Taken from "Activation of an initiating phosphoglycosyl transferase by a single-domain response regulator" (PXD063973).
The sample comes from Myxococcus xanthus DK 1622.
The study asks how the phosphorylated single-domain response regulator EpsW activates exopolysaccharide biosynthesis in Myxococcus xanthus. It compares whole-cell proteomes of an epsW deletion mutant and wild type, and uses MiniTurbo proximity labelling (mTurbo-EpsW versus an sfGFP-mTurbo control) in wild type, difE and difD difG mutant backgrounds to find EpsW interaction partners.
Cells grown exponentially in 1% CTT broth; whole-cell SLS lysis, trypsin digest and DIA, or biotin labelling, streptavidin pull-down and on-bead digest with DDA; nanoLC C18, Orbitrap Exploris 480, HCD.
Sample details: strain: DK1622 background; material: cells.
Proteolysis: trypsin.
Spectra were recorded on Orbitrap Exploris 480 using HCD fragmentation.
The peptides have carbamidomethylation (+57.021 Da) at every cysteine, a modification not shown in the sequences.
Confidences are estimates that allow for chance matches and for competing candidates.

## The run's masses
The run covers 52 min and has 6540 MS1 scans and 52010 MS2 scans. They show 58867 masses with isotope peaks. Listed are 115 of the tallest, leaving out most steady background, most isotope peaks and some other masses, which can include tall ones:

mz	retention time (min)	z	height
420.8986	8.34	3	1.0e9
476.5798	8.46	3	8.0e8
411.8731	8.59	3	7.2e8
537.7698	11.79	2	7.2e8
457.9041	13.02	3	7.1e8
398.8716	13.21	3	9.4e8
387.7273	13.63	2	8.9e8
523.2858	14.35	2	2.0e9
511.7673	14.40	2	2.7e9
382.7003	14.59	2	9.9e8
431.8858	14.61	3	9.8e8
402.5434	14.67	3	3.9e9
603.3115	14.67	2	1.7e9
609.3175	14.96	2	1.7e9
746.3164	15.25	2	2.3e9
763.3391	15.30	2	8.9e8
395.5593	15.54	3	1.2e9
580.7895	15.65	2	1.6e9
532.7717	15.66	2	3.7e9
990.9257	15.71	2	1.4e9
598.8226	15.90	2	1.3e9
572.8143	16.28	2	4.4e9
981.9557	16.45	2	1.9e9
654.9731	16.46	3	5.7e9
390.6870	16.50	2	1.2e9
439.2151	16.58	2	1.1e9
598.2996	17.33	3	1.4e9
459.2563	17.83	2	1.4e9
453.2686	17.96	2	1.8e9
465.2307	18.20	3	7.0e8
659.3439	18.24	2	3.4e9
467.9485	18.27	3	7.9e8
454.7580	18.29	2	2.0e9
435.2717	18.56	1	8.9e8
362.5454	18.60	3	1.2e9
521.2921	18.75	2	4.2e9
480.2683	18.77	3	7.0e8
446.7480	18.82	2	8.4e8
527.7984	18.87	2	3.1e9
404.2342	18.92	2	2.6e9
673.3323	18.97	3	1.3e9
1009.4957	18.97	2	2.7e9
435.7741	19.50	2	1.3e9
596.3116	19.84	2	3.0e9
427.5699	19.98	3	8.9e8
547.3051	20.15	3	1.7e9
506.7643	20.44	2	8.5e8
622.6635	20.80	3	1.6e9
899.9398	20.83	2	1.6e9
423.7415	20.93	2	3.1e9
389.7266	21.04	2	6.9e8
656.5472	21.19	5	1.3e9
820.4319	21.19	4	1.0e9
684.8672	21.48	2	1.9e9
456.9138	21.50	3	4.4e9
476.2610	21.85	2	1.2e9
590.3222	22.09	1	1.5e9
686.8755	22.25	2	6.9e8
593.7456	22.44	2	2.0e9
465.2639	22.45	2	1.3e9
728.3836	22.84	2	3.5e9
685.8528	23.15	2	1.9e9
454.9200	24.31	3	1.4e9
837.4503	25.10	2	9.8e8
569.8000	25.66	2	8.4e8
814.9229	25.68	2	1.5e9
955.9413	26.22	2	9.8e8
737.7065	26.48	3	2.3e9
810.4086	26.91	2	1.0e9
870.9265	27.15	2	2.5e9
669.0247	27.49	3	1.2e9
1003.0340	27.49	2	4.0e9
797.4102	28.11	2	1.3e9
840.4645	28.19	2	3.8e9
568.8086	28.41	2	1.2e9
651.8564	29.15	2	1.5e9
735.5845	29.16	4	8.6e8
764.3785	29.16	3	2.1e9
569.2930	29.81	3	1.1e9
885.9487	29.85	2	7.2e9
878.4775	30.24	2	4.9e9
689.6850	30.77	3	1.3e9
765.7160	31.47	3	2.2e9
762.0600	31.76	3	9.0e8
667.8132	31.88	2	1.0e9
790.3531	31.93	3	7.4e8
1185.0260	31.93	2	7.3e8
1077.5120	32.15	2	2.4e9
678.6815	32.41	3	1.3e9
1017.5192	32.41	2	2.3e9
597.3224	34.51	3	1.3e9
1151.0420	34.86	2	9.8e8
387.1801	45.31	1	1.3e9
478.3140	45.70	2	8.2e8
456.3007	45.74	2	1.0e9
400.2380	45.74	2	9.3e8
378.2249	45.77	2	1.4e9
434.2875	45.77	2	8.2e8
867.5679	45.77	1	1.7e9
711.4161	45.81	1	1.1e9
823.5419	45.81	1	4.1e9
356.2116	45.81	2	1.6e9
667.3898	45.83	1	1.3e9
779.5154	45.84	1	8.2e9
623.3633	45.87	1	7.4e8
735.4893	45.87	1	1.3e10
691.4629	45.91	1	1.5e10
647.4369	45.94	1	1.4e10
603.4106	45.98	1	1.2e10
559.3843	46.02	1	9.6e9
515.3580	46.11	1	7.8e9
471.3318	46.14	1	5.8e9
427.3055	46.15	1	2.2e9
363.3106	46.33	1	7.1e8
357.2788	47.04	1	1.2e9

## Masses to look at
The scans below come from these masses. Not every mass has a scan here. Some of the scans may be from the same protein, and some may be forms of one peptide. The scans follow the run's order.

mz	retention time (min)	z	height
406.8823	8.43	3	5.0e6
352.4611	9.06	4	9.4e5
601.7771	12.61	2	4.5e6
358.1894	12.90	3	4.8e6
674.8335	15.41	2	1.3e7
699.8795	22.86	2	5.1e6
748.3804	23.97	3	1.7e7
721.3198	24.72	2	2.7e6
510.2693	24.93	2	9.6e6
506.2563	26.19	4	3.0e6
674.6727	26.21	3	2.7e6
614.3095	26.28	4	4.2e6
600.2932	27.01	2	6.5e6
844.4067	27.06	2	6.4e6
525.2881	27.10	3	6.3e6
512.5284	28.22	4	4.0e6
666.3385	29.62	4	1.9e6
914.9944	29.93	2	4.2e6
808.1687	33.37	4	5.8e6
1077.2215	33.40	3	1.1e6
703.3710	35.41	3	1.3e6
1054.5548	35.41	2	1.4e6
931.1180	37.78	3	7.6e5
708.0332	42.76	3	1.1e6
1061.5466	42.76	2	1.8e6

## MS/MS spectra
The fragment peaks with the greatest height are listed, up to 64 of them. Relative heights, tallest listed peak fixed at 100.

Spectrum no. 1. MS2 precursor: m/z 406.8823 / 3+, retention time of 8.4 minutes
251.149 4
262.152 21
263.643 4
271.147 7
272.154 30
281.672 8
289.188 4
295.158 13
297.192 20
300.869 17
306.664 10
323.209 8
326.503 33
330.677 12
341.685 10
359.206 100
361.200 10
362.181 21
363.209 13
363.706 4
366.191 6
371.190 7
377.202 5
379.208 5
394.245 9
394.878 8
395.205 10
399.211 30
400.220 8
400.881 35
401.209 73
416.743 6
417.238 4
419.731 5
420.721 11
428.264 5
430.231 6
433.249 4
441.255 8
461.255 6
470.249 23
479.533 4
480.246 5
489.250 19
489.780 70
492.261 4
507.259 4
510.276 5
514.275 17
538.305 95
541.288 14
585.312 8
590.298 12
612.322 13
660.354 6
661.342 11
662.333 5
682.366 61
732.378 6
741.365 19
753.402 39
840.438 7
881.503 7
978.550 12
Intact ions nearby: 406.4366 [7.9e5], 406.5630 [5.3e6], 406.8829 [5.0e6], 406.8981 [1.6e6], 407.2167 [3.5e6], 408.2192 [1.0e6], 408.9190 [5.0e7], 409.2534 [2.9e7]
Interpreted peaks: 262.152 [y2], 271.147 [y5++], 295.158 [b5-H2O++], 306.664 [y6++], 326.503 [y9+++], 330.677 [b6-H2O++], 361.200 [b3-H2O], 362.181 [b3-NH3], 366.191 [b7-H2O++], 371.190 [y7++], 379.208 [b3], 399.211 [y3], 400.881 [parent-H2O+++], 401.209 [parent-NH3+++], 420.721 [y8++], 461.255 [b4-NH3], 470.249 [y4], 480.246 [y9-H2O++], 489.250 [y9++], 541.288 [y5], 590.298 [b5-NH3], 612.322 [y6], 660.354 [b6-H2O], 661.342 [b6-NH3], 732.378 [b7-NH3], 741.365 [y7], 840.438 [y8]
Candidate: QLHVEAAAHSR [high]
Protein: Polyketide synthase type I (MXAN_3619, Q1D6B7)

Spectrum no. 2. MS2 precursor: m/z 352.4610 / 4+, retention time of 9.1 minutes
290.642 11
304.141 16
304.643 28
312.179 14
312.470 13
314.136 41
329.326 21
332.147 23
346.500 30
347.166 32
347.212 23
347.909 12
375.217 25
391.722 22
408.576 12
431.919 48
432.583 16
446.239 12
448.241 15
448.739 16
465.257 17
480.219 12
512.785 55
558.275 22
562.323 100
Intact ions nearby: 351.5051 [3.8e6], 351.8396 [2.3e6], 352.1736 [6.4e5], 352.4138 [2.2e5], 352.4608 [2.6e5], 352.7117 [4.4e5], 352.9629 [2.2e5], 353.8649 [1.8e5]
Interpreted peaks: 375.217 [y9+++], 431.919 [y11+++], 448.739 [y7++], 512.785 [y8++], 562.323 [y9++]
Candidate: IAVVKDREHAIR [medium]
Protein: Polyketide synthase type I (MXAN_3619, Q1D6B7), if the peptide is right

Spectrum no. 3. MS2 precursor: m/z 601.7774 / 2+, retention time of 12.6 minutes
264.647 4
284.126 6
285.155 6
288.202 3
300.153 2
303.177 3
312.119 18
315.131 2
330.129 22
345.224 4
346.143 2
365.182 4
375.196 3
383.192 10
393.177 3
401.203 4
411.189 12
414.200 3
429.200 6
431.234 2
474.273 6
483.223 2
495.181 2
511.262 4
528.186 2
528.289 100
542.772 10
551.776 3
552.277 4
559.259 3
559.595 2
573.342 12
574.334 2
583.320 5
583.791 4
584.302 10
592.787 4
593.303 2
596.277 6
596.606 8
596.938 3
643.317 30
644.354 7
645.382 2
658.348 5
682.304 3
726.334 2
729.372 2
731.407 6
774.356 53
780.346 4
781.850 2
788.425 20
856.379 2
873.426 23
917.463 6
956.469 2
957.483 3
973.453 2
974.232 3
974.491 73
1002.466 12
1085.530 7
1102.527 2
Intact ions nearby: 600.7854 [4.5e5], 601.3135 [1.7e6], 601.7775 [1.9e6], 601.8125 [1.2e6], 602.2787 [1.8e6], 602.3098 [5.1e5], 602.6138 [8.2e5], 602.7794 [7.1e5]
Interpreted peaks: 300.153 [internal-AEV], 303.177 [y2], 312.119 [b3-H2O], 330.129 [b3], 346.143 [internal-VMD], 401.203 [a4], 411.189 [b4-H2O], 429.200 [b4], 431.234 [y3], 511.262 [y4-NH3], 528.289 [y4], 643.317 [y5], 774.356 [y6], 873.426 [y7], 1002.466 [y8]
Candidate: EAEVMDPQQR [high]
Protein: Polyketide synthase type I (MXAN_3619, Q1D6B7)
Another precursor seems to contribute: VQGEGSAVEVAR [z=2] - 285.155 [b3], 345.224 [y3], 414.200 [b4], 731.407 [y7], 788.425 [y8], 917.463 [y9], 956.469 [b10], 974.491 [y10]

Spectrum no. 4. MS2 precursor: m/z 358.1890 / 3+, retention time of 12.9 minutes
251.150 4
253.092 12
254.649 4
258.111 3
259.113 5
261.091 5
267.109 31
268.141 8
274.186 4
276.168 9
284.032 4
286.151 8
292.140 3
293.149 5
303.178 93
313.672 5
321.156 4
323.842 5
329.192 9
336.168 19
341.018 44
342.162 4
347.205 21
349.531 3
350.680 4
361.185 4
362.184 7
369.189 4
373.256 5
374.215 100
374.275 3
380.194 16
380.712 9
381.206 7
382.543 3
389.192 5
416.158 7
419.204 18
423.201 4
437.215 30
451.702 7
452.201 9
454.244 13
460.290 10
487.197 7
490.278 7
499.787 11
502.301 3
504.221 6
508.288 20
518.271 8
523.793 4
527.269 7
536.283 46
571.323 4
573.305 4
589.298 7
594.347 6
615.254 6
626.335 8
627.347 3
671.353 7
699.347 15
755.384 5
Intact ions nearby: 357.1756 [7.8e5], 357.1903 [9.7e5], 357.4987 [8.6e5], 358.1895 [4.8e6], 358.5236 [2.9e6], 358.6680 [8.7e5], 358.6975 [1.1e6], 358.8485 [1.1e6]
Interpreted peaks: 251.150 [internal-HI], 267.109 [b2], 286.151 [y3-NH3], 303.178 [y3], 362.184 [b3-H2O], 374.215 [y4], 380.194 [b3], 419.204 [b4-H2O], 437.215 [b4], 508.288 [a5], 518.271 [b5-H2O], 536.283 [b5], 671.353 [a6], 699.347 [b6]
Candidate: EHIGVYAGAR [high]
Protein: Polyketide synthase type I (MXAN_3619, Q1D6B7)

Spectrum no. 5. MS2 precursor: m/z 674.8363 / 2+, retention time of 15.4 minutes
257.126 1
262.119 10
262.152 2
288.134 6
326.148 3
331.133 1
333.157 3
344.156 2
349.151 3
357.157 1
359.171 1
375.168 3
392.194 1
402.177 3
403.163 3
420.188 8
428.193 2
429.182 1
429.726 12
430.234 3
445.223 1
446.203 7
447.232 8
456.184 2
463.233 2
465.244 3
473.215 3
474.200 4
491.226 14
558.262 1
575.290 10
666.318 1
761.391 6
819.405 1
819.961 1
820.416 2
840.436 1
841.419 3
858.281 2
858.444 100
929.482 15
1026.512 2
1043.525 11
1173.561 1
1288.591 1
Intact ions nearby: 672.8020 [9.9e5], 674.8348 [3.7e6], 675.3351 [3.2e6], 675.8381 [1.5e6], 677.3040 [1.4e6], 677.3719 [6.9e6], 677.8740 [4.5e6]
Interpreted peaks: 262.119 [internal-FN], 262.152 [y2], 288.134 [b3-H2O], 333.157 [internal-FNA], 349.151 [internal-SFN], 392.194 [a4], 402.177 [b4-H2O], 403.163 [b4-NH3], 420.188 [b4], 429.726 [y8++], 447.232 [y4], 463.233 [a5], 465.244 [y9++], 473.215 [b5-H2O], 474.200 [b5-NH3], 491.226 [b5], 558.262 [y5-NH3], 575.290 [y5], 666.318 [parent-NH3++], 761.391 [y7], 840.436 [y8-H2O], 841.419 [y8-NH3], 858.444 [y8], 929.482 [y9], 1043.525 [y10], 1173.561 [y11-NH3]
Candidate: ASFNAPSVQGQSR [high]
Protein: Polyketide synthase type I (MXAN_3619, Q1D6B7)

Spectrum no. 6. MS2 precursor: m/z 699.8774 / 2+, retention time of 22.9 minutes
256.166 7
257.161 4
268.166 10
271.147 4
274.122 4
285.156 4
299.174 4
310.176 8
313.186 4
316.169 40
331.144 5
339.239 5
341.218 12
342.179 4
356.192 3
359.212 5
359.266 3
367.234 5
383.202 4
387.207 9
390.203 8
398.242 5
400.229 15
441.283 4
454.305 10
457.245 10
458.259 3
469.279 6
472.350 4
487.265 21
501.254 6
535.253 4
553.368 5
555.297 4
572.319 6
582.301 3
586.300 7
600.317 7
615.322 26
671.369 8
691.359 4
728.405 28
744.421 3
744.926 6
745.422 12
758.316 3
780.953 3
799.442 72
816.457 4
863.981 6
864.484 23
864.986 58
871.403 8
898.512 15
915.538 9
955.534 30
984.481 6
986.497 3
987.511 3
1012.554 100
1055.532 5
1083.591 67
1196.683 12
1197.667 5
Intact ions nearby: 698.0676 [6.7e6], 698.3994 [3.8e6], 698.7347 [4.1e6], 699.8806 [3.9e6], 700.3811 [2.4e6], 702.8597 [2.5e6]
Interpreted peaks: 256.166 [internal-ALA], 285.156 [internal-AGGV], 299.174 [internal-LAGG], 313.186 [internal-ALQ], 316.169 [b3], 341.218 [internal-GVAL], 359.212 [a4], 383.202 [y3-NH3], 387.207 [b4], 400.229 [y3], 487.265 [y4], 501.254 [b6], 572.319 [a7], 582.301 [b7-H2O], 600.317 [b7], 615.322 [y5], 728.405 [y6], 799.442 [y7], 898.512 [y8], 955.534 [y9], 1012.554 [y10], 1083.591 [y11], 1196.683 [y12]
Candidate: MALAGGVALQSPQR [low] or MALAGGVAIQSPQR [low]
I/L variants: identical fragment masses.
Protein: Polyketide synthase type I (MXAN_3619, Q1D6B7)

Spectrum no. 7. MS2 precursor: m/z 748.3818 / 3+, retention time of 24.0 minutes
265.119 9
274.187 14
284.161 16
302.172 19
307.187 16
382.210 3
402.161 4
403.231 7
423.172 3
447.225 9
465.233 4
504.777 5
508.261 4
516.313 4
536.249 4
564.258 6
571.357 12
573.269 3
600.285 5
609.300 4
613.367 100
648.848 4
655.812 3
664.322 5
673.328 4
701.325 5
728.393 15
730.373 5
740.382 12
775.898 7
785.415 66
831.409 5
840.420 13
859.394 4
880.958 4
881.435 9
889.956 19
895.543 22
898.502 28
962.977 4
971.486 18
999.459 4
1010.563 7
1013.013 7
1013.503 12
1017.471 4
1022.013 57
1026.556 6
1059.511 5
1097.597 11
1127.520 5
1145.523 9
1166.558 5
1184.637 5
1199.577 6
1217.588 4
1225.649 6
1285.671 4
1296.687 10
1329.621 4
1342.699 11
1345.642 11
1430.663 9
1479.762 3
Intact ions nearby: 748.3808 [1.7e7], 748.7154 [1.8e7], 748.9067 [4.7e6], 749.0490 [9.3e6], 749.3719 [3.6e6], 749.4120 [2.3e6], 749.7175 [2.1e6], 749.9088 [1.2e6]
Interpreted peaks: 265.119 [internal-TY], 274.187 [y2], 284.161 [b3-H2O], 302.172 [b3], 307.187 [y5++], 403.231 [y3], 447.225 [b4-H2O], 465.233 [b4], 504.777 [y9-H2O++], 516.313 [y4], 600.285 [b12-H2O++], 609.300 [b12++], 613.367 [y5], 664.322 [b13-H2O++], 673.328 [b13++], 728.393 [y6], 740.382 [y14++], 775.898 [y15++], 785.415 [y7], 831.409 [y16-H2O++], 840.420 [y16++], 880.958 [y17-H2O++], 881.435 [y17-NH3++], 889.956 [y17++], 898.502 [y8], 962.977 [y18-NH3++], 971.486 [y18++], 1013.013 [y19-H2O++], 1013.503 [y19-NH3++], 1022.013 [y19++], 1026.556 [y9], 1059.511 [b10], 1184.637 [y11], 1199.577 [b12-H2O], 1217.588 [b12], 1285.671 [y12], 1342.699 [y13], 1345.642 [b13], 1479.762 [y14]
Candidate: SITYVEAHGTGTQLGDPIEVR [high]
Protein: Polyketide synthase type I (MXAN_3619, Q1D6B7)

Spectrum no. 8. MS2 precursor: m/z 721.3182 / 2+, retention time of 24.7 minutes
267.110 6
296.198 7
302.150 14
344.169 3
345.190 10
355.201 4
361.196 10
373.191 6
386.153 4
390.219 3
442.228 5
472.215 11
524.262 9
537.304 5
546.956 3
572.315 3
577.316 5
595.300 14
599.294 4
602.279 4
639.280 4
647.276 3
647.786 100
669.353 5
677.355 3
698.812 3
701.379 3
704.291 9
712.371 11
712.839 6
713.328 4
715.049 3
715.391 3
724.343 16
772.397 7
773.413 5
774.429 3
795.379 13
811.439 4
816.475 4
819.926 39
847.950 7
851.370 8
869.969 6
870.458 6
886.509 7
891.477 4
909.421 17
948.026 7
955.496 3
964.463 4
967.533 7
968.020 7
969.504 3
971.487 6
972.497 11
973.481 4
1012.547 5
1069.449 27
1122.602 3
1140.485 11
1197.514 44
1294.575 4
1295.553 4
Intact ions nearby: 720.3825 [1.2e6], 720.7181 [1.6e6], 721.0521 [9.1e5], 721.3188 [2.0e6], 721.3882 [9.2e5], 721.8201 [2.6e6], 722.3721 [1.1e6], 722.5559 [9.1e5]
Interpreted peaks: 302.150 [b3], 344.169 [y2-NH3], 345.190 [a4], 361.196 [y2], 373.191 [b4], 386.153 [internal-PGAC], 524.262 [y3], 595.300 [y4], 639.280 [y11-NH3++], 647.786 [y11++], 724.343 [y5], 795.379 [y6], 909.421 [y7], 1069.449 [y8], 1140.485 [y9], 1197.514 [y10], 1294.575 [y11]
Candidate: FPGACNAEAYWR [high]
Protein: Polyketide synthase type I (MXAN_3619, Q1D6B7)

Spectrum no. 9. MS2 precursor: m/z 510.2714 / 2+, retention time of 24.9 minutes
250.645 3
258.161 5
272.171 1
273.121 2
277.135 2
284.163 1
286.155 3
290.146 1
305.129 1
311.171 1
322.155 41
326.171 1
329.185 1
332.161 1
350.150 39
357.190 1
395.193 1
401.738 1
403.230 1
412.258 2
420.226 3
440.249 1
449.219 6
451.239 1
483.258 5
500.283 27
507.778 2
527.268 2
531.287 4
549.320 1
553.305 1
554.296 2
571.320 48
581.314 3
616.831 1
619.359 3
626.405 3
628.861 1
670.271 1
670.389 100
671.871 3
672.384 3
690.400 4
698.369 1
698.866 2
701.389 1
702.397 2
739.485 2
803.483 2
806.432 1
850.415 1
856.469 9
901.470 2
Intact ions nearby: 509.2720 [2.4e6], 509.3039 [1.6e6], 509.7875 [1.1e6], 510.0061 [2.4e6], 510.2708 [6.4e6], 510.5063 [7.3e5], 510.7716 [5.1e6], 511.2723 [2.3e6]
Interpreted peaks: 250.645 [y4++], 258.161 [internal-WV-CO], 273.121 [y2-NH3], 286.155 [internal-WV], 290.146 [y2], 322.155 [a2], 326.171 [internal-PLD], 350.150 [b2], 357.190 [internal-WVA], 403.230 [y3], 420.226 [y7-NH3++], 449.219 [b3], 483.258 [y4-NH3], 500.283 [y4], 553.305 [y5-H2O], 554.296 [y5-NH3], 571.320 [y5], 670.389 [y6], 856.469 [y7]
Candidate: YWVAPLDR [high]
Protein: Polyketide synthase type I (MXAN_3619, Q1D6B7)

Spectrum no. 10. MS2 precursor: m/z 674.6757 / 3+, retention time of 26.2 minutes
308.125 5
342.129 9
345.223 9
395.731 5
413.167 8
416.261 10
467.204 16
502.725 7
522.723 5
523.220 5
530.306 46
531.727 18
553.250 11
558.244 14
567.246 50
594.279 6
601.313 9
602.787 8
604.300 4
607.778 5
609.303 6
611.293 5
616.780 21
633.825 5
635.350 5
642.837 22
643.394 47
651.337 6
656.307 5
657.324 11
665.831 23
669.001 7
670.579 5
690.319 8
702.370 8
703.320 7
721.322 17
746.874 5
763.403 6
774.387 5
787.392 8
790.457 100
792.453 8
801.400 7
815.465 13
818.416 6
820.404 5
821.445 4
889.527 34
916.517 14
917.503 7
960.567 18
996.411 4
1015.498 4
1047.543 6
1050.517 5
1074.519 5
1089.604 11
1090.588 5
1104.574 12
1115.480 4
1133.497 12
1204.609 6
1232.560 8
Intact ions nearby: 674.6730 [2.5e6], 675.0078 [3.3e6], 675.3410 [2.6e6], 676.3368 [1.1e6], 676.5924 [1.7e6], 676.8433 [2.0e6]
Interpreted peaks: 342.129 [internal-PDE], 345.223 [y3], 395.731 [y7++], 413.167 [internal-PDEA], 416.261 [y4], 467.204 [b8++], 522.723 [b9-H2O++], 523.220 [b9-NH3++], 530.306 [y5], 531.727 [b9++], 558.244 [b10-H2O++], 567.246 [b10++], 607.778 [b11-H2O++], 616.780 [b11++], 642.837 [y12-NH3++], 643.394 [y6], 651.337 [y12++], 669.001 [parent-NH3+++], 690.319 [b12++], 703.320 [b6-H2O], 721.322 [b6], 790.457 [y7], 889.527 [y8], 960.567 [y9], 1089.604 [y10], 1115.480 [b10-H2O], 1133.497 [b10], 1204.609 [y11], 1232.560 [b11]
Candidate: HPKDDQPDEAVFLNALGR [high]
Protein: Polyketide synthase type I (MXAN_3619, Q1D6B7)

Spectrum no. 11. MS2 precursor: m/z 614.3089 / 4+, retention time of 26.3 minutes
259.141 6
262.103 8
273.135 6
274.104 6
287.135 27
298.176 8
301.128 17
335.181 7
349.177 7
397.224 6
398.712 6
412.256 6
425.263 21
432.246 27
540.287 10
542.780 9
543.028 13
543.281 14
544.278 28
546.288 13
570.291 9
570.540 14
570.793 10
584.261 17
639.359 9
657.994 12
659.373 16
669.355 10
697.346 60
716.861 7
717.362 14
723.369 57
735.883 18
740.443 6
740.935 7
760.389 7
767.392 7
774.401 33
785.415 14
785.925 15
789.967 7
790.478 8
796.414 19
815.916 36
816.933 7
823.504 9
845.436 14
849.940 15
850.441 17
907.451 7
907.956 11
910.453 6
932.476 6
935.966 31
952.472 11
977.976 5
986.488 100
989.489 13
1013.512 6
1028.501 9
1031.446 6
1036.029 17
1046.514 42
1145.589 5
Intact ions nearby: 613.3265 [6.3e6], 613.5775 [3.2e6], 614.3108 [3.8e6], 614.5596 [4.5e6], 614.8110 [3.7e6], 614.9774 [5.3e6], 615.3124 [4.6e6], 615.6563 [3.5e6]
Interpreted peaks: 259.141 [a3], 274.104 [internal-TGD], 287.135 [b3], 298.176 [internal-PVT], 425.263 [y3], 540.287 [y4], 542.780 [y18++++], 543.028 [y18++++ 13C], 543.281 [y18++++ 13C2], 639.359 [y5], 657.994 [y16+++], 723.369 [y18+++], 735.883 [y11++], 785.415 [y12++], 849.940 [y13++], 850.441 [y13++ 13C], 907.451 [y14++], 907.956 [y14++ 13C], 935.966 [y15++], 977.976 [y16-NH3++], 986.488 [y16++], 1036.029 [y17++]
Candidate: TGQPVTGDEVTQPRYWVDHLR [medium] or TGQPVTGDEVTRPQYWVDHLR [very low]
Different peptides fit this precursor.
Another precursor seems to contribute: HYPWLVGGSADLNPSTK [z=3] - 301.128 [b2], 432.246 [y4], 546.288 [y5], 584.261 [b4], 659.373 [y6], 697.346 [b5], 774.401 [y7], 796.414 [b6], 845.436 [y8], 910.453 [b8], 932.476 [y9], 989.489 [y10], 1046.514 [y11], 1145.589 [y12]

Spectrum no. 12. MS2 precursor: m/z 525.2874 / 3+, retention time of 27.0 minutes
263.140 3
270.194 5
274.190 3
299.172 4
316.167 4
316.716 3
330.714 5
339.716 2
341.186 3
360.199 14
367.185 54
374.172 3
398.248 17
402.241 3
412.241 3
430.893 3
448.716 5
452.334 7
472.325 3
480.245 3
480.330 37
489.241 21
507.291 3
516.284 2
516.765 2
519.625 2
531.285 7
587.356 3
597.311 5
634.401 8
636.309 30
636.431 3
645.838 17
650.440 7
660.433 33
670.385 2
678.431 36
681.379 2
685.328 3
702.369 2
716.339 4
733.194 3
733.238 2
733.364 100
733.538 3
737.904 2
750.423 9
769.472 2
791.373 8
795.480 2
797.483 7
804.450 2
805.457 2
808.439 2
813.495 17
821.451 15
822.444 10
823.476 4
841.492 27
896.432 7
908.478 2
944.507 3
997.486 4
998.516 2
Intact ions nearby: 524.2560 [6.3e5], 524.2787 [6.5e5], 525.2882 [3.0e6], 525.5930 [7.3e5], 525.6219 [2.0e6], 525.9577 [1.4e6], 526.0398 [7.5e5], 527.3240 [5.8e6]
Interpreted peaks: 270.194 [b2], 330.714 [b6-H2O++], 339.716 [b6++], 360.199 [y3], 367.185 [y6++], 374.172 [internal-PFE], 412.241 [b7-H2O++], 448.716 [y7++], 452.334 [a4], 480.330 [b4], 489.241 [y4], 636.309 [y5], 678.431 [b6], 716.339 [y6-NH3], 733.364 [y6], 813.495 [a7], 823.476 [b7-H2O], 841.492 [b7], 896.432 [y7], 997.486 [y8]
Candidate: RIPLPTYPFEGQR [high]
Protein: Polyketide synthase type I (MXAN_3619, Q1D6B7)

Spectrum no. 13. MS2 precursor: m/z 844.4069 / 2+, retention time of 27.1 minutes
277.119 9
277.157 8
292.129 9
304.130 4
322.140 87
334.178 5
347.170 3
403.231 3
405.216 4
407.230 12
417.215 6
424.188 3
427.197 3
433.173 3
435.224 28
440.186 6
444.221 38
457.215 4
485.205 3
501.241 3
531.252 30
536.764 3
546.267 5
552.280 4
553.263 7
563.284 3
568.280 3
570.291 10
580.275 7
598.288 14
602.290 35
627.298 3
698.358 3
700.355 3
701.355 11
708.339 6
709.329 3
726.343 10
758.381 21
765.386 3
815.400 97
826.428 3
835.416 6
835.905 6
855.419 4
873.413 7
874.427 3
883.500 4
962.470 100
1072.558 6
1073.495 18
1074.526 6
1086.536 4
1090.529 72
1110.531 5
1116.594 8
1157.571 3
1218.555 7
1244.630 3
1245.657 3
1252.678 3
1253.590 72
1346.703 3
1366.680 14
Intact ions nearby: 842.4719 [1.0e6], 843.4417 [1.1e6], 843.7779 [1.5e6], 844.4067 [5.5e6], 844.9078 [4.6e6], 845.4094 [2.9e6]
Interpreted peaks: 277.157 [internal-YL], 292.129 [internal-YQ], 304.130 [b3-H2O], 322.140 [b3], 334.178 [internal-GYL], 347.170 [y3], 405.216 [internal-LYQ], 407.230 [a4], 417.215 [b4-H2O], 427.197 [y4-NH3], 435.224 [b4], 444.221 [y4], 531.252 [y5], 536.764 [y11-H2O++], 552.280 [internal-LYQF], 568.280 [internal-YLYQ], 570.291 [a5], 580.275 [b5-H2O], 598.288 [b5], 602.290 [y6], 627.298 [y12++], 701.355 [y7], 708.339 [b6-H2O], 726.343 [b6], 758.381 [y8], 815.400 [y9], 873.413 [b7], 962.470 [y10], 1073.495 [y11-NH3], 1086.536 [b10], 1090.529 [y11], 1157.571 [b11], 1253.590 [y12], 1366.680 [y13]
Candidate: TGYLYQFGGVASPDGR [high]
Protein: Polyketide synthase type I (MXAN_3619, Q1D6B7)

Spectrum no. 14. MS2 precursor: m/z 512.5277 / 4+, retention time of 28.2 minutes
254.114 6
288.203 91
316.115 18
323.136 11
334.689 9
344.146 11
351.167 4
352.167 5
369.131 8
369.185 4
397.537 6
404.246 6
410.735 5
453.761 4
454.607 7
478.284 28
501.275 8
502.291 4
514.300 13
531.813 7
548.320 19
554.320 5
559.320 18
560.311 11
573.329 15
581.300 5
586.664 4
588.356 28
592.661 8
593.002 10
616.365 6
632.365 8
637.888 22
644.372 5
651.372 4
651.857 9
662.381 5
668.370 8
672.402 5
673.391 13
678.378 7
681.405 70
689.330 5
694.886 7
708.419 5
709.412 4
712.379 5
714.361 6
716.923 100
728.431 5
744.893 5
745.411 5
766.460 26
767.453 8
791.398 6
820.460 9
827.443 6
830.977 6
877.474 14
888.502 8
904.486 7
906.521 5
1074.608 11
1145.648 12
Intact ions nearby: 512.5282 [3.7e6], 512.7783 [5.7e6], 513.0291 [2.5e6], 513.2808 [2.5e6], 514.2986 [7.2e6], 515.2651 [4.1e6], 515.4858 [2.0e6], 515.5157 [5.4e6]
Interpreted peaks: 254.114 [b3-H2O], 288.203 [y2], 316.115 [internal-ADE], 344.146 [internal-DEV], 453.761 [y8++], 454.607 [y12+++], 478.284 [y13+++], 502.291 [y4], 531.813 [y9++], 554.320 [y15+++], 559.320 [y5], 588.356 [y10++], 592.661 [y16+++], 637.888 [y11++], 672.402 [y6], 681.405 [y12++], 708.419 [y13-NH3++], 716.923 [y13++], 744.893 [b14++], 766.460 [y14++], 830.977 [y15++], 888.502 [y16++], 906.521 [y8]
Candidate: EAADEVASVLRPHLGVDLR [high]
Protein: Polyketide synthase type I (MXAN_3619, Q1D6B7)

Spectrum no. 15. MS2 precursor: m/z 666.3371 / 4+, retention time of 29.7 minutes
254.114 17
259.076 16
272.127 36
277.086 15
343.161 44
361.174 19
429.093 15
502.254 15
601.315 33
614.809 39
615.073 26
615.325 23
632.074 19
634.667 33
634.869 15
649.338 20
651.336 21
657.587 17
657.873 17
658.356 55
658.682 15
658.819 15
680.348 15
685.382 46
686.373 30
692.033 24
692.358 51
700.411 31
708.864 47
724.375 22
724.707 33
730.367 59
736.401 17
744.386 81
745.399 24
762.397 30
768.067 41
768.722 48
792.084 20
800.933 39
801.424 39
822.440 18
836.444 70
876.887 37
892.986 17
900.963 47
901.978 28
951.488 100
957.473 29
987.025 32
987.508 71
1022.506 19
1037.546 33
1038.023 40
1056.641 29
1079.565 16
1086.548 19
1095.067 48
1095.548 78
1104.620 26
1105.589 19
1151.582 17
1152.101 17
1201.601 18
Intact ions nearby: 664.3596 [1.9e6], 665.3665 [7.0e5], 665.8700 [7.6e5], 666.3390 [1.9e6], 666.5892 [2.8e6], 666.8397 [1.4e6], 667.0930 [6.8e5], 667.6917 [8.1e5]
Interpreted peaks: 272.127 [b3-H2O], 343.161 [b4-H2O], 361.174 [b4], 634.667 [y17+++], 658.356 [y18+++], 685.382 [y6], 692.033 [y19+++], 708.864 [y12++], 730.367 [y20+++], 744.386 [y13++], 768.067 [y21+++], 800.933 [y14++], 822.440 [y7], 836.444 [y15++], 900.963 [y16++], 951.488 [y17++], 987.025 [y18++], 1037.546 [y19++], 1038.023 [b20++], 1079.565 [y9], 1086.548 [y20-NH3++], 1095.067 [y20++], 1151.582 [y21++]
Candidate: TSTALDTATEALASHLEQHPEQALK [high]
Protein: Polyketide synthase type I (MXAN_3619, Q1D6B7)

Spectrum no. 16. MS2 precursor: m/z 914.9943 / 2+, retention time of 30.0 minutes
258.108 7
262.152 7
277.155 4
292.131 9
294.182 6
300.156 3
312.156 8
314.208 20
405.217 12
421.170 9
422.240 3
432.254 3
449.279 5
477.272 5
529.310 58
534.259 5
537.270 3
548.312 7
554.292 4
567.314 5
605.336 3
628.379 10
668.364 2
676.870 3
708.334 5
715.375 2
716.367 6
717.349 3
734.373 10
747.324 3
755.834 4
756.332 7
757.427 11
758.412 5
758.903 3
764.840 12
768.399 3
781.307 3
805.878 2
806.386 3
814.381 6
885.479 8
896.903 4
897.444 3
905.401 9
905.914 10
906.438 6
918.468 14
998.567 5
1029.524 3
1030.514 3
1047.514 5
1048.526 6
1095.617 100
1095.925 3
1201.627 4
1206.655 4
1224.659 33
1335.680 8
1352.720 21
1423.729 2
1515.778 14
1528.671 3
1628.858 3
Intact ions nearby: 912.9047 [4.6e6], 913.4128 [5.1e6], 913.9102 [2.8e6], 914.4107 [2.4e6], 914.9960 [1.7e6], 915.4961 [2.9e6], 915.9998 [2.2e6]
Interpreted peaks: 258.108 [internal-QE], 262.152 [y2], 277.155 [internal-LY], 292.131 [internal-YQ], 314.208 [b3], 405.217 [internal-LYQ], 421.170 [internal-YQE], 432.254 [y4], 449.279 [a4], 477.272 [b4], 529.310 [y5], 534.259 [internal-LYQE], 548.312 [y10++], 567.314 [internal-PLQEV], 605.336 [b5], 628.379 [y6], 676.870 [y12++], 716.367 [b6-H2O], 717.349 [b6-NH3], 734.373 [b6], 757.427 [y7], 885.479 [y8], 998.567 [y9], 1095.617 [y10], 1206.655 [y11-H2O], 1224.659 [y11], 1335.680 [y12-NH3], 1352.720 [y12], 1515.778 [y13], 1628.858 [y14]
Candidate: TVLYQEPLQEVPGLSR [high]
Protein: Polyketide synthase type I (MXAN_3619, Q1D6B7)

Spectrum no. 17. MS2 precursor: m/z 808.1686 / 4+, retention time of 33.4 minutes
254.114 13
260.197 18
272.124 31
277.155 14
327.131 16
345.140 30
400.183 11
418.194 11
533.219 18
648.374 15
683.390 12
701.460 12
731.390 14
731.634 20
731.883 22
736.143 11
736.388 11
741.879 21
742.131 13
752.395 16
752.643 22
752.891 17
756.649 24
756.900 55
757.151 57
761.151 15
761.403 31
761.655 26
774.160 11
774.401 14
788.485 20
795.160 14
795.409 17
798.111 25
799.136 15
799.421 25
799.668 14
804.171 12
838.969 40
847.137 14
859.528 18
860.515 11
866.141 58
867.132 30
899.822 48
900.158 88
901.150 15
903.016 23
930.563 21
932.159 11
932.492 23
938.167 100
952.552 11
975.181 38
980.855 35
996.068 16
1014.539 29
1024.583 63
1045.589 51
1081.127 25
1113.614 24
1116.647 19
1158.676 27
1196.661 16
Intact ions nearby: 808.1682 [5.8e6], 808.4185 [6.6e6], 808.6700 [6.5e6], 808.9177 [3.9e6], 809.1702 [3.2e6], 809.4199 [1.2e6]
Interpreted peaks: 260.197 [y2], 272.124 [b3-H2O], 327.131 [internal-TQD-H2O], 345.140 [internal-TQD], 400.183 [b4-H2O], 418.194 [b4], 533.219 [b5], 648.374 [y13++], 683.390 [y21+++], 701.460 [y7], 761.151 [y30++++], 761.403 [y30++++ 13C], 761.655 [y30++++ 13C2], 788.485 [y8], 798.111 [y24+++], 838.969 [y17++], 847.137 [y25+++], 859.528 [y9], 866.141 [y26+++], 899.822 [y27+++], 900.158 [y27+++ 13C], 903.016 [y18++], 930.563 [y10], 938.167 [y28+++], 952.552 [y19++], 980.855 [y29+++], 996.068 [y20++], 1014.539 [y30+++], 1024.583 [y21++], 1045.589 [y11], 1081.127 [y22++], 1116.647 [y23++], 1158.676 [y12], 1196.661 [y24++]
Candidate: TSTQDTGFCALGSVKPNIGHLDAASGIASLIK [high]
Protein: Polyketide synthase type I (MXAN_3619, Q1D6B7)

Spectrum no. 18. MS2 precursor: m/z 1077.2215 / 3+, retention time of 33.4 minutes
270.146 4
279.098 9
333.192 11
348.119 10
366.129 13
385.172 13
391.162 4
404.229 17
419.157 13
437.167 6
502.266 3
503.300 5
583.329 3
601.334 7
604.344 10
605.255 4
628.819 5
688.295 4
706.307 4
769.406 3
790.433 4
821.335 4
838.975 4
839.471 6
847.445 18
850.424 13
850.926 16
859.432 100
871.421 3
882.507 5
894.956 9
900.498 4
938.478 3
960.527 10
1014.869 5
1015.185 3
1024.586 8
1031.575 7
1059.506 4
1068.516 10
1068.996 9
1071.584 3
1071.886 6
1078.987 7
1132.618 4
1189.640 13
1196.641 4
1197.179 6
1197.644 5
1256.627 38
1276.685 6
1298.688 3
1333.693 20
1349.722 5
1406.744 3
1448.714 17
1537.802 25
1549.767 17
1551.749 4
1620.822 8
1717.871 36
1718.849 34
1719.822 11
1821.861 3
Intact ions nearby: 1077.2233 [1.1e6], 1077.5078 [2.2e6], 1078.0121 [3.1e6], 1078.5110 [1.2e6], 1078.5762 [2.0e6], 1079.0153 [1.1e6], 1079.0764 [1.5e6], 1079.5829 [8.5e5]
The same neutral mass as scan 17, in a different charge state and at about the same time. Shared peaks include scan 17's y17++, y21++ and y24++.
Interpreted peaks: 790.433 [y16++], 821.335 [b8-NH3], 838.975 [y17++], 839.471 [y17++ 13C], 1024.586 [y21++], 1196.641 [y24++], 1298.688 [y26++], 1406.744 [y28++]
Candidate: TSTQDTGFCALGSVKPNIGHLDAASGIASLIK [low]
Protein: Polyketide synthase type I (MXAN_3619, Q1D6B7), if the peptide is right
Another precursor seems to contribute: YDSAPATDGSGTALGWTVAWK [z=2] - 279.098 [b2], 333.192 [y2], 366.129 [b3], 404.229 [y3], 437.167 [b4], 503.300 [y4], 604.344 [y5], 605.255 [b6], 706.307 [b7], 847.445 [y7], 960.527 [y8], 1132.618 [y10], 1189.640 [y11], 1333.693 [y13], 1448.714 [y14], 1549.767 [y15]

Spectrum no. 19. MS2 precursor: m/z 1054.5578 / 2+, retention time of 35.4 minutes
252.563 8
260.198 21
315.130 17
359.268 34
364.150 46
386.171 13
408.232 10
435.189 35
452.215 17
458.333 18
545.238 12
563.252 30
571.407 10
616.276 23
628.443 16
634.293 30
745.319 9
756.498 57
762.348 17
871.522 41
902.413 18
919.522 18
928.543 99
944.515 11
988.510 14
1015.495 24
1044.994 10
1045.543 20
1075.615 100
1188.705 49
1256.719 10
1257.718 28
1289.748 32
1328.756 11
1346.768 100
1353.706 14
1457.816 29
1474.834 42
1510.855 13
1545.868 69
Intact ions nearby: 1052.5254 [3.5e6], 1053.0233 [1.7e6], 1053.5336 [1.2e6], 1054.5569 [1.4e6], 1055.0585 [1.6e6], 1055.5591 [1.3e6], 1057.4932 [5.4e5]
Interpreted peaks: 260.198 [y2], 315.130 [internal-DAQ], 359.268 [y3], 364.150 [b3], 386.171 [internal-DAQA], 435.189 [b4], 458.333 [y4], 545.238 [b5-H2O], 563.252 [b5], 571.407 [y5], 616.276 [b6-H2O], 628.443 [y6], 634.293 [b6], 745.319 [b7-NH3], 756.498 [y8], 762.348 [b7], 871.522 [y9], 902.413 [b9-H2O], 928.543 [y10], 1015.495 [b10-H2O], 1045.543 [parent-H2O++], 1075.615 [y11], 1188.705 [y12], 1289.748 [y13], 1328.756 [y14-H2O], 1346.768 [y14], 1457.816 [y15-NH3], 1474.834 [y15], 1545.868 [y16]
Candidate: TFDAQAQGTLFGN(deam)GAGLVVLK [high]
Protein: Polyketide synthase type I (MXAN_3619, Q1D6B7)

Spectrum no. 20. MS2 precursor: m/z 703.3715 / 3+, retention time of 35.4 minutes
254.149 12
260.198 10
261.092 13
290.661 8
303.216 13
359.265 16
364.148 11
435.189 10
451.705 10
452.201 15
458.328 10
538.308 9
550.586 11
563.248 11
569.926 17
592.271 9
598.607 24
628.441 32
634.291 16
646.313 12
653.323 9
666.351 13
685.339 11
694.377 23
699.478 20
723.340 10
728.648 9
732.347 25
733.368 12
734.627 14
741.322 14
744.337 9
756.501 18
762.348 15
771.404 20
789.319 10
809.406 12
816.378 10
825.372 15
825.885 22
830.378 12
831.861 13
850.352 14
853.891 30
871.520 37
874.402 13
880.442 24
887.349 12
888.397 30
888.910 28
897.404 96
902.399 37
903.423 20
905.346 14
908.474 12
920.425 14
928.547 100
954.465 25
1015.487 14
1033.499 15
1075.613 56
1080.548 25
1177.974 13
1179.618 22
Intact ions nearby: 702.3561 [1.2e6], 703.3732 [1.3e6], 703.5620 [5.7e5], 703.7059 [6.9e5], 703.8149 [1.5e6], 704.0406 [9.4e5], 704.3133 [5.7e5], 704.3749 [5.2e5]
The same neutral mass as scan 19, at another charge and at about the same time. Shared peaks include scan 19's y2, y3, y4, y6, y8, y9, y10 and y11.
Interpreted peaks: 260.198 [y2], 359.265 [y3], 364.148 [b3], 435.189 [b4], 458.328 [y4], 538.308 [y11++], 563.248 [b5], 628.441 [y6], 634.291 [b6], 699.478 [y7], 744.337 [b7-H2O], 756.501 [y8], 762.348 [b7], 871.520 [y9], 902.399 [b9-H2O], 920.425 [b9], 928.547 [y10], 1015.487 [b10-H2O], 1033.499 [b10], 1075.613 [y11]
Candidate: TFDAQAQGTLFGN(deam)GAGLVVLK [high]
Protein: Polyketide synthase type I (MXAN_3619, Q1D6B7)

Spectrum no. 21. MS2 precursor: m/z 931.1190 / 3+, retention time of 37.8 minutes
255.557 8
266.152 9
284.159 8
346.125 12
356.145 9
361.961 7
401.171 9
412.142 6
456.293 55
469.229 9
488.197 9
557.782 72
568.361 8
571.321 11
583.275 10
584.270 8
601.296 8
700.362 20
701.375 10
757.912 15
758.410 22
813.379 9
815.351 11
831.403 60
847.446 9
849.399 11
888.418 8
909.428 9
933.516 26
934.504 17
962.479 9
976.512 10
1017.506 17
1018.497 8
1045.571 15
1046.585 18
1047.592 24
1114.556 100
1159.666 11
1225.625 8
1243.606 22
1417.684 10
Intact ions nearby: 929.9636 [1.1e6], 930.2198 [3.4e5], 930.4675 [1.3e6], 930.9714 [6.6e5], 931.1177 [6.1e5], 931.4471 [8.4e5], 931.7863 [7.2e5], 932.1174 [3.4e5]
Interpreted peaks: 266.152 [internal-PSV-H2O], 284.159 [internal-PSV], 346.125 [internal-ESE], 401.171 [b4], 456.293 [y4], 469.229 [internal-ELEP], 488.197 [b5], 557.782 [y10++], 571.321 [y5], 583.275 [b6-H2O], 700.362 [y6], 831.403 [y7], 849.399 [b8], 962.479 [b9], 1017.506 [y9], 1114.556 [y10], 1243.606 [y11]
Candidate: DGVESITFLQESELEPSVMEDPALR [fairly high]
Protein: Polyketide synthase type I (MXAN_3619, Q1D6B7)

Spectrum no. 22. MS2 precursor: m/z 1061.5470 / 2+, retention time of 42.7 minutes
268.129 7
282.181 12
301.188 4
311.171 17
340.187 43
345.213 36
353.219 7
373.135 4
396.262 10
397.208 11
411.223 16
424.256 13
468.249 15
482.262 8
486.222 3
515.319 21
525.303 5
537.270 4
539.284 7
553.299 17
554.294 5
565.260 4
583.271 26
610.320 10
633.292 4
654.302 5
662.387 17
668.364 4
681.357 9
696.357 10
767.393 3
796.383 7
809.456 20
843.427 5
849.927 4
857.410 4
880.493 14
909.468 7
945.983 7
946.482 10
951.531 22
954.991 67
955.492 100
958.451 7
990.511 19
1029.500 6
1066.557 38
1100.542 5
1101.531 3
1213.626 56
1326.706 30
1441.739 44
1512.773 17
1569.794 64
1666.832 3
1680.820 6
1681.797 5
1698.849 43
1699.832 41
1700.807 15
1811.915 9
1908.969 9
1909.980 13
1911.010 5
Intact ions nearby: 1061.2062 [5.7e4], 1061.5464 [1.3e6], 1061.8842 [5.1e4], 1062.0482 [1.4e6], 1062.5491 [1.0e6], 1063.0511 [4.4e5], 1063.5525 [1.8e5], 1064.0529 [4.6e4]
Interpreted peaks: 282.181 [internal-API], 311.171 [b4], 340.187 [internal-PIE], 345.213 [y3], 353.219 [internal-AAPI], 373.135 [internal-EGAD], 396.262 [a5], 397.208 [internal-PIEG], 411.223 [internal-APIE], 424.256 [b5], 468.249 [internal-PIEGA], 515.319 [y5], 525.303 [a6], 553.299 [b6], 583.271 [internal-PIEGAD], 610.320 [b7], 662.387 [y6], 681.357 [b8], 796.383 [b9], 809.456 [y7], 849.927 [y16++], 880.493 [y8], 909.468 [b10], 945.983 [y18-H2O++], 946.482 [y18-NH3++], 951.531 [y9], 954.991 [y18++], 955.492 [y18++ 13C], 990.511 [y19++], 1066.557 [y10], 1213.626 [y11], 1326.706 [y12], 1441.739 [y13], 1512.773 [y14], 1569.794 [y15], 1680.820 [y16-H2O], 1681.797 [y16-NH3], 1698.849 [y16], 1811.915 [y17], 1908.969 [y18], 1909.980 [y18 13C]
Candidate: AAAPIEGADLFDAAFFGITPK [high]
Protein: Polyketide synthase type I (MXAN_3619, Q1D6B7)

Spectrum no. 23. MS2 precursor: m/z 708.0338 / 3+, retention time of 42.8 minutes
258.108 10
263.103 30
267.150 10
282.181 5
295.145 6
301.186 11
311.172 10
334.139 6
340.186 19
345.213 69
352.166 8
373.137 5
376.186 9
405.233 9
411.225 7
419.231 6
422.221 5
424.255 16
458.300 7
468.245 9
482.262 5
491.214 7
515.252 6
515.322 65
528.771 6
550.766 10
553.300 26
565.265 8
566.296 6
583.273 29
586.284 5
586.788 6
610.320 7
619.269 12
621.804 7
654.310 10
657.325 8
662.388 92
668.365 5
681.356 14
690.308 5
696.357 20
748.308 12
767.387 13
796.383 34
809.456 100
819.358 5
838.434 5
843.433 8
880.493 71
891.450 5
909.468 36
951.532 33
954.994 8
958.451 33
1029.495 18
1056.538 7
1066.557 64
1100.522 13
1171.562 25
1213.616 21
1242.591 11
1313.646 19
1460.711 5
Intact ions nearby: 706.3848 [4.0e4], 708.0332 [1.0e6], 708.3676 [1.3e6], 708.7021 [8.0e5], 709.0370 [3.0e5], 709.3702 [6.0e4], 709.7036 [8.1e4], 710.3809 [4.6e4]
Same neutral mass as scan 22, in a different charge state and at about the same time. Shared peaks include scan 22's y5, y6, y7, y8, y9, y10, y11 and y18++.
Interpreted peaks: 258.108 [internal-EGA], 263.103 [internal-FD], 267.150 [internal-FF-CO], 282.181 [internal-API], 295.145 [internal-FF], 311.172 [b4], 334.139 [internal-FDA], 340.186 [internal-PIE], 345.213 [y3], 352.166 [internal-FFG], 373.137 [internal-EGAD], 376.186 [internal-DLF], 405.233 [y7++], 411.225 [internal-APIE], 419.231 [internal-FGIT], 424.255 [b5], 458.300 [y4], 468.245 [internal-PIEGA], 491.214 [internal-DLFD], 515.322 [y5], 553.300 [b6], 583.273 [internal-PIEGAD], 610.320 [b7], 662.388 [y6], 681.356 [b8], 796.383 [b9], 809.456 [y7], 880.493 [y8], 891.450 [b10-H2O], 909.468 [b10], 951.532 [y9], 954.994 [y18++], 1056.538 [b11], 1066.557 [y10], 1171.562 [b12], 1213.616 [y11], 1242.591 [b13], 1313.646 [b14], 1460.711 [b15]
Candidate: AAAPIEGADLFDAAFFGITPK [high]
Protein: Polyketide synthase type I (MXAN_3619, Q1D6B7)

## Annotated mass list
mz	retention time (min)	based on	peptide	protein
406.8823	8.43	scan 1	QLHVEAAAHSR	Polyketide synthase type I (Q1D6B7)
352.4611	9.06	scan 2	IAVVKDREHAIR (uncertain)	Polyketide synthase type I (Q1D6B7), if the peptide is right
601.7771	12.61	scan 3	EAEVMDPQQR	Polyketide synthase type I (Q1D6B7)
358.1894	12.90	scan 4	EHIGVYAGAR	Polyketide synthase type I (Q1D6B7)
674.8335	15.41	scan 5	ASFNAPSVQGQSR	Polyketide synthase type I (Q1D6B7)
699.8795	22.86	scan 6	MALAGGVALQSPQR (I or L uncertain)	Polyketide synthase type I (Q1D6B7)
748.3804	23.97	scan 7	SITYVEAHGTGTQLGDPIEVR	Polyketide synthase type I (Q1D6B7)
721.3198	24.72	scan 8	FPGACNAEAYWR	Polyketide synthase type I (Q1D6B7)
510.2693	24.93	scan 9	YWVAPLDR	Polyketide synthase type I (Q1D6B7)
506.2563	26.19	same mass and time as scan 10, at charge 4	HPKDDQPDEAVFLNALGR	Polyketide synthase type I (Q1D6B7)
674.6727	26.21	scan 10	HPKDDQPDEAVFLNALGR	Polyketide synthase type I (Q1D6B7)
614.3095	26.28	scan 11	TGQPVTGDEVTQPRYWVDHLR (uncertain)	-
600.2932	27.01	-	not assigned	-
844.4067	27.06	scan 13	TGYLYQFGGVASPDGR	Polyketide synthase type I (Q1D6B7)
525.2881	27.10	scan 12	RIPLPTYPFEGQR	Polyketide synthase type I (Q1D6B7)
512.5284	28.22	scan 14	EAADEVASVLRPHLGVDLR	Polyketide synthase type I (Q1D6B7)
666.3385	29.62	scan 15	TSTALDTATEALASHLEQHPEQALK	Polyketide synthase type I (Q1D6B7)
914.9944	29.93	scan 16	TVLYQEPLQEVPGLSR	Polyketide synthase type I (Q1D6B7)
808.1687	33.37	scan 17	TSTQDTGFCALGSVKPNIGHLDAASGIASLIK	Polyketide synthase type I (Q1D6B7)
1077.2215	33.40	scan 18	TSTQDTGFCALGSVKPNIGHLDAASGIASLIK (uncertain)	Polyketide synthase type I (Q1D6B7), if the peptide is right
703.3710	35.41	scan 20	TFDAQAQGTLFGN(deam)GAGLVVLK	Polyketide synthase type I (Q1D6B7)
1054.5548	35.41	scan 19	TFDAQAQGTLFGN(deam)GAGLVVLK	Polyketide synthase type I (Q1D6B7)
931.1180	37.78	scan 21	DGVESITFLQESELEPSVMEDPALR	Polyketide synthase type I (Q1D6B7)
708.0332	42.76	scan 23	AAAPIEGADLFDAAFFGITPK	Polyketide synthase type I (Q1D6B7)
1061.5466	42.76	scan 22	AAAPIEGADLFDAAFFGITPK	Polyketide synthase type I (Q1D6B7)

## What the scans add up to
- Scans 1, 3, 4, 5, 6, 7, 8, 9, 10, 12, 13, 14, 15, 16, 17, 19, 20, 21, 22 and 23: 18 peptides of Polyketide synthase type I (MXAN_3619, Q1D6B7). These scans cover residues 66-77, 81-105, 113-143, 165-174, 248-277, 280-300, 329-341, 356-376, 384-415, 503-527, 605-639, 763-773, 874-891 and 912-932 of its 1580 residues. Scans 2 and 18 may belong here too.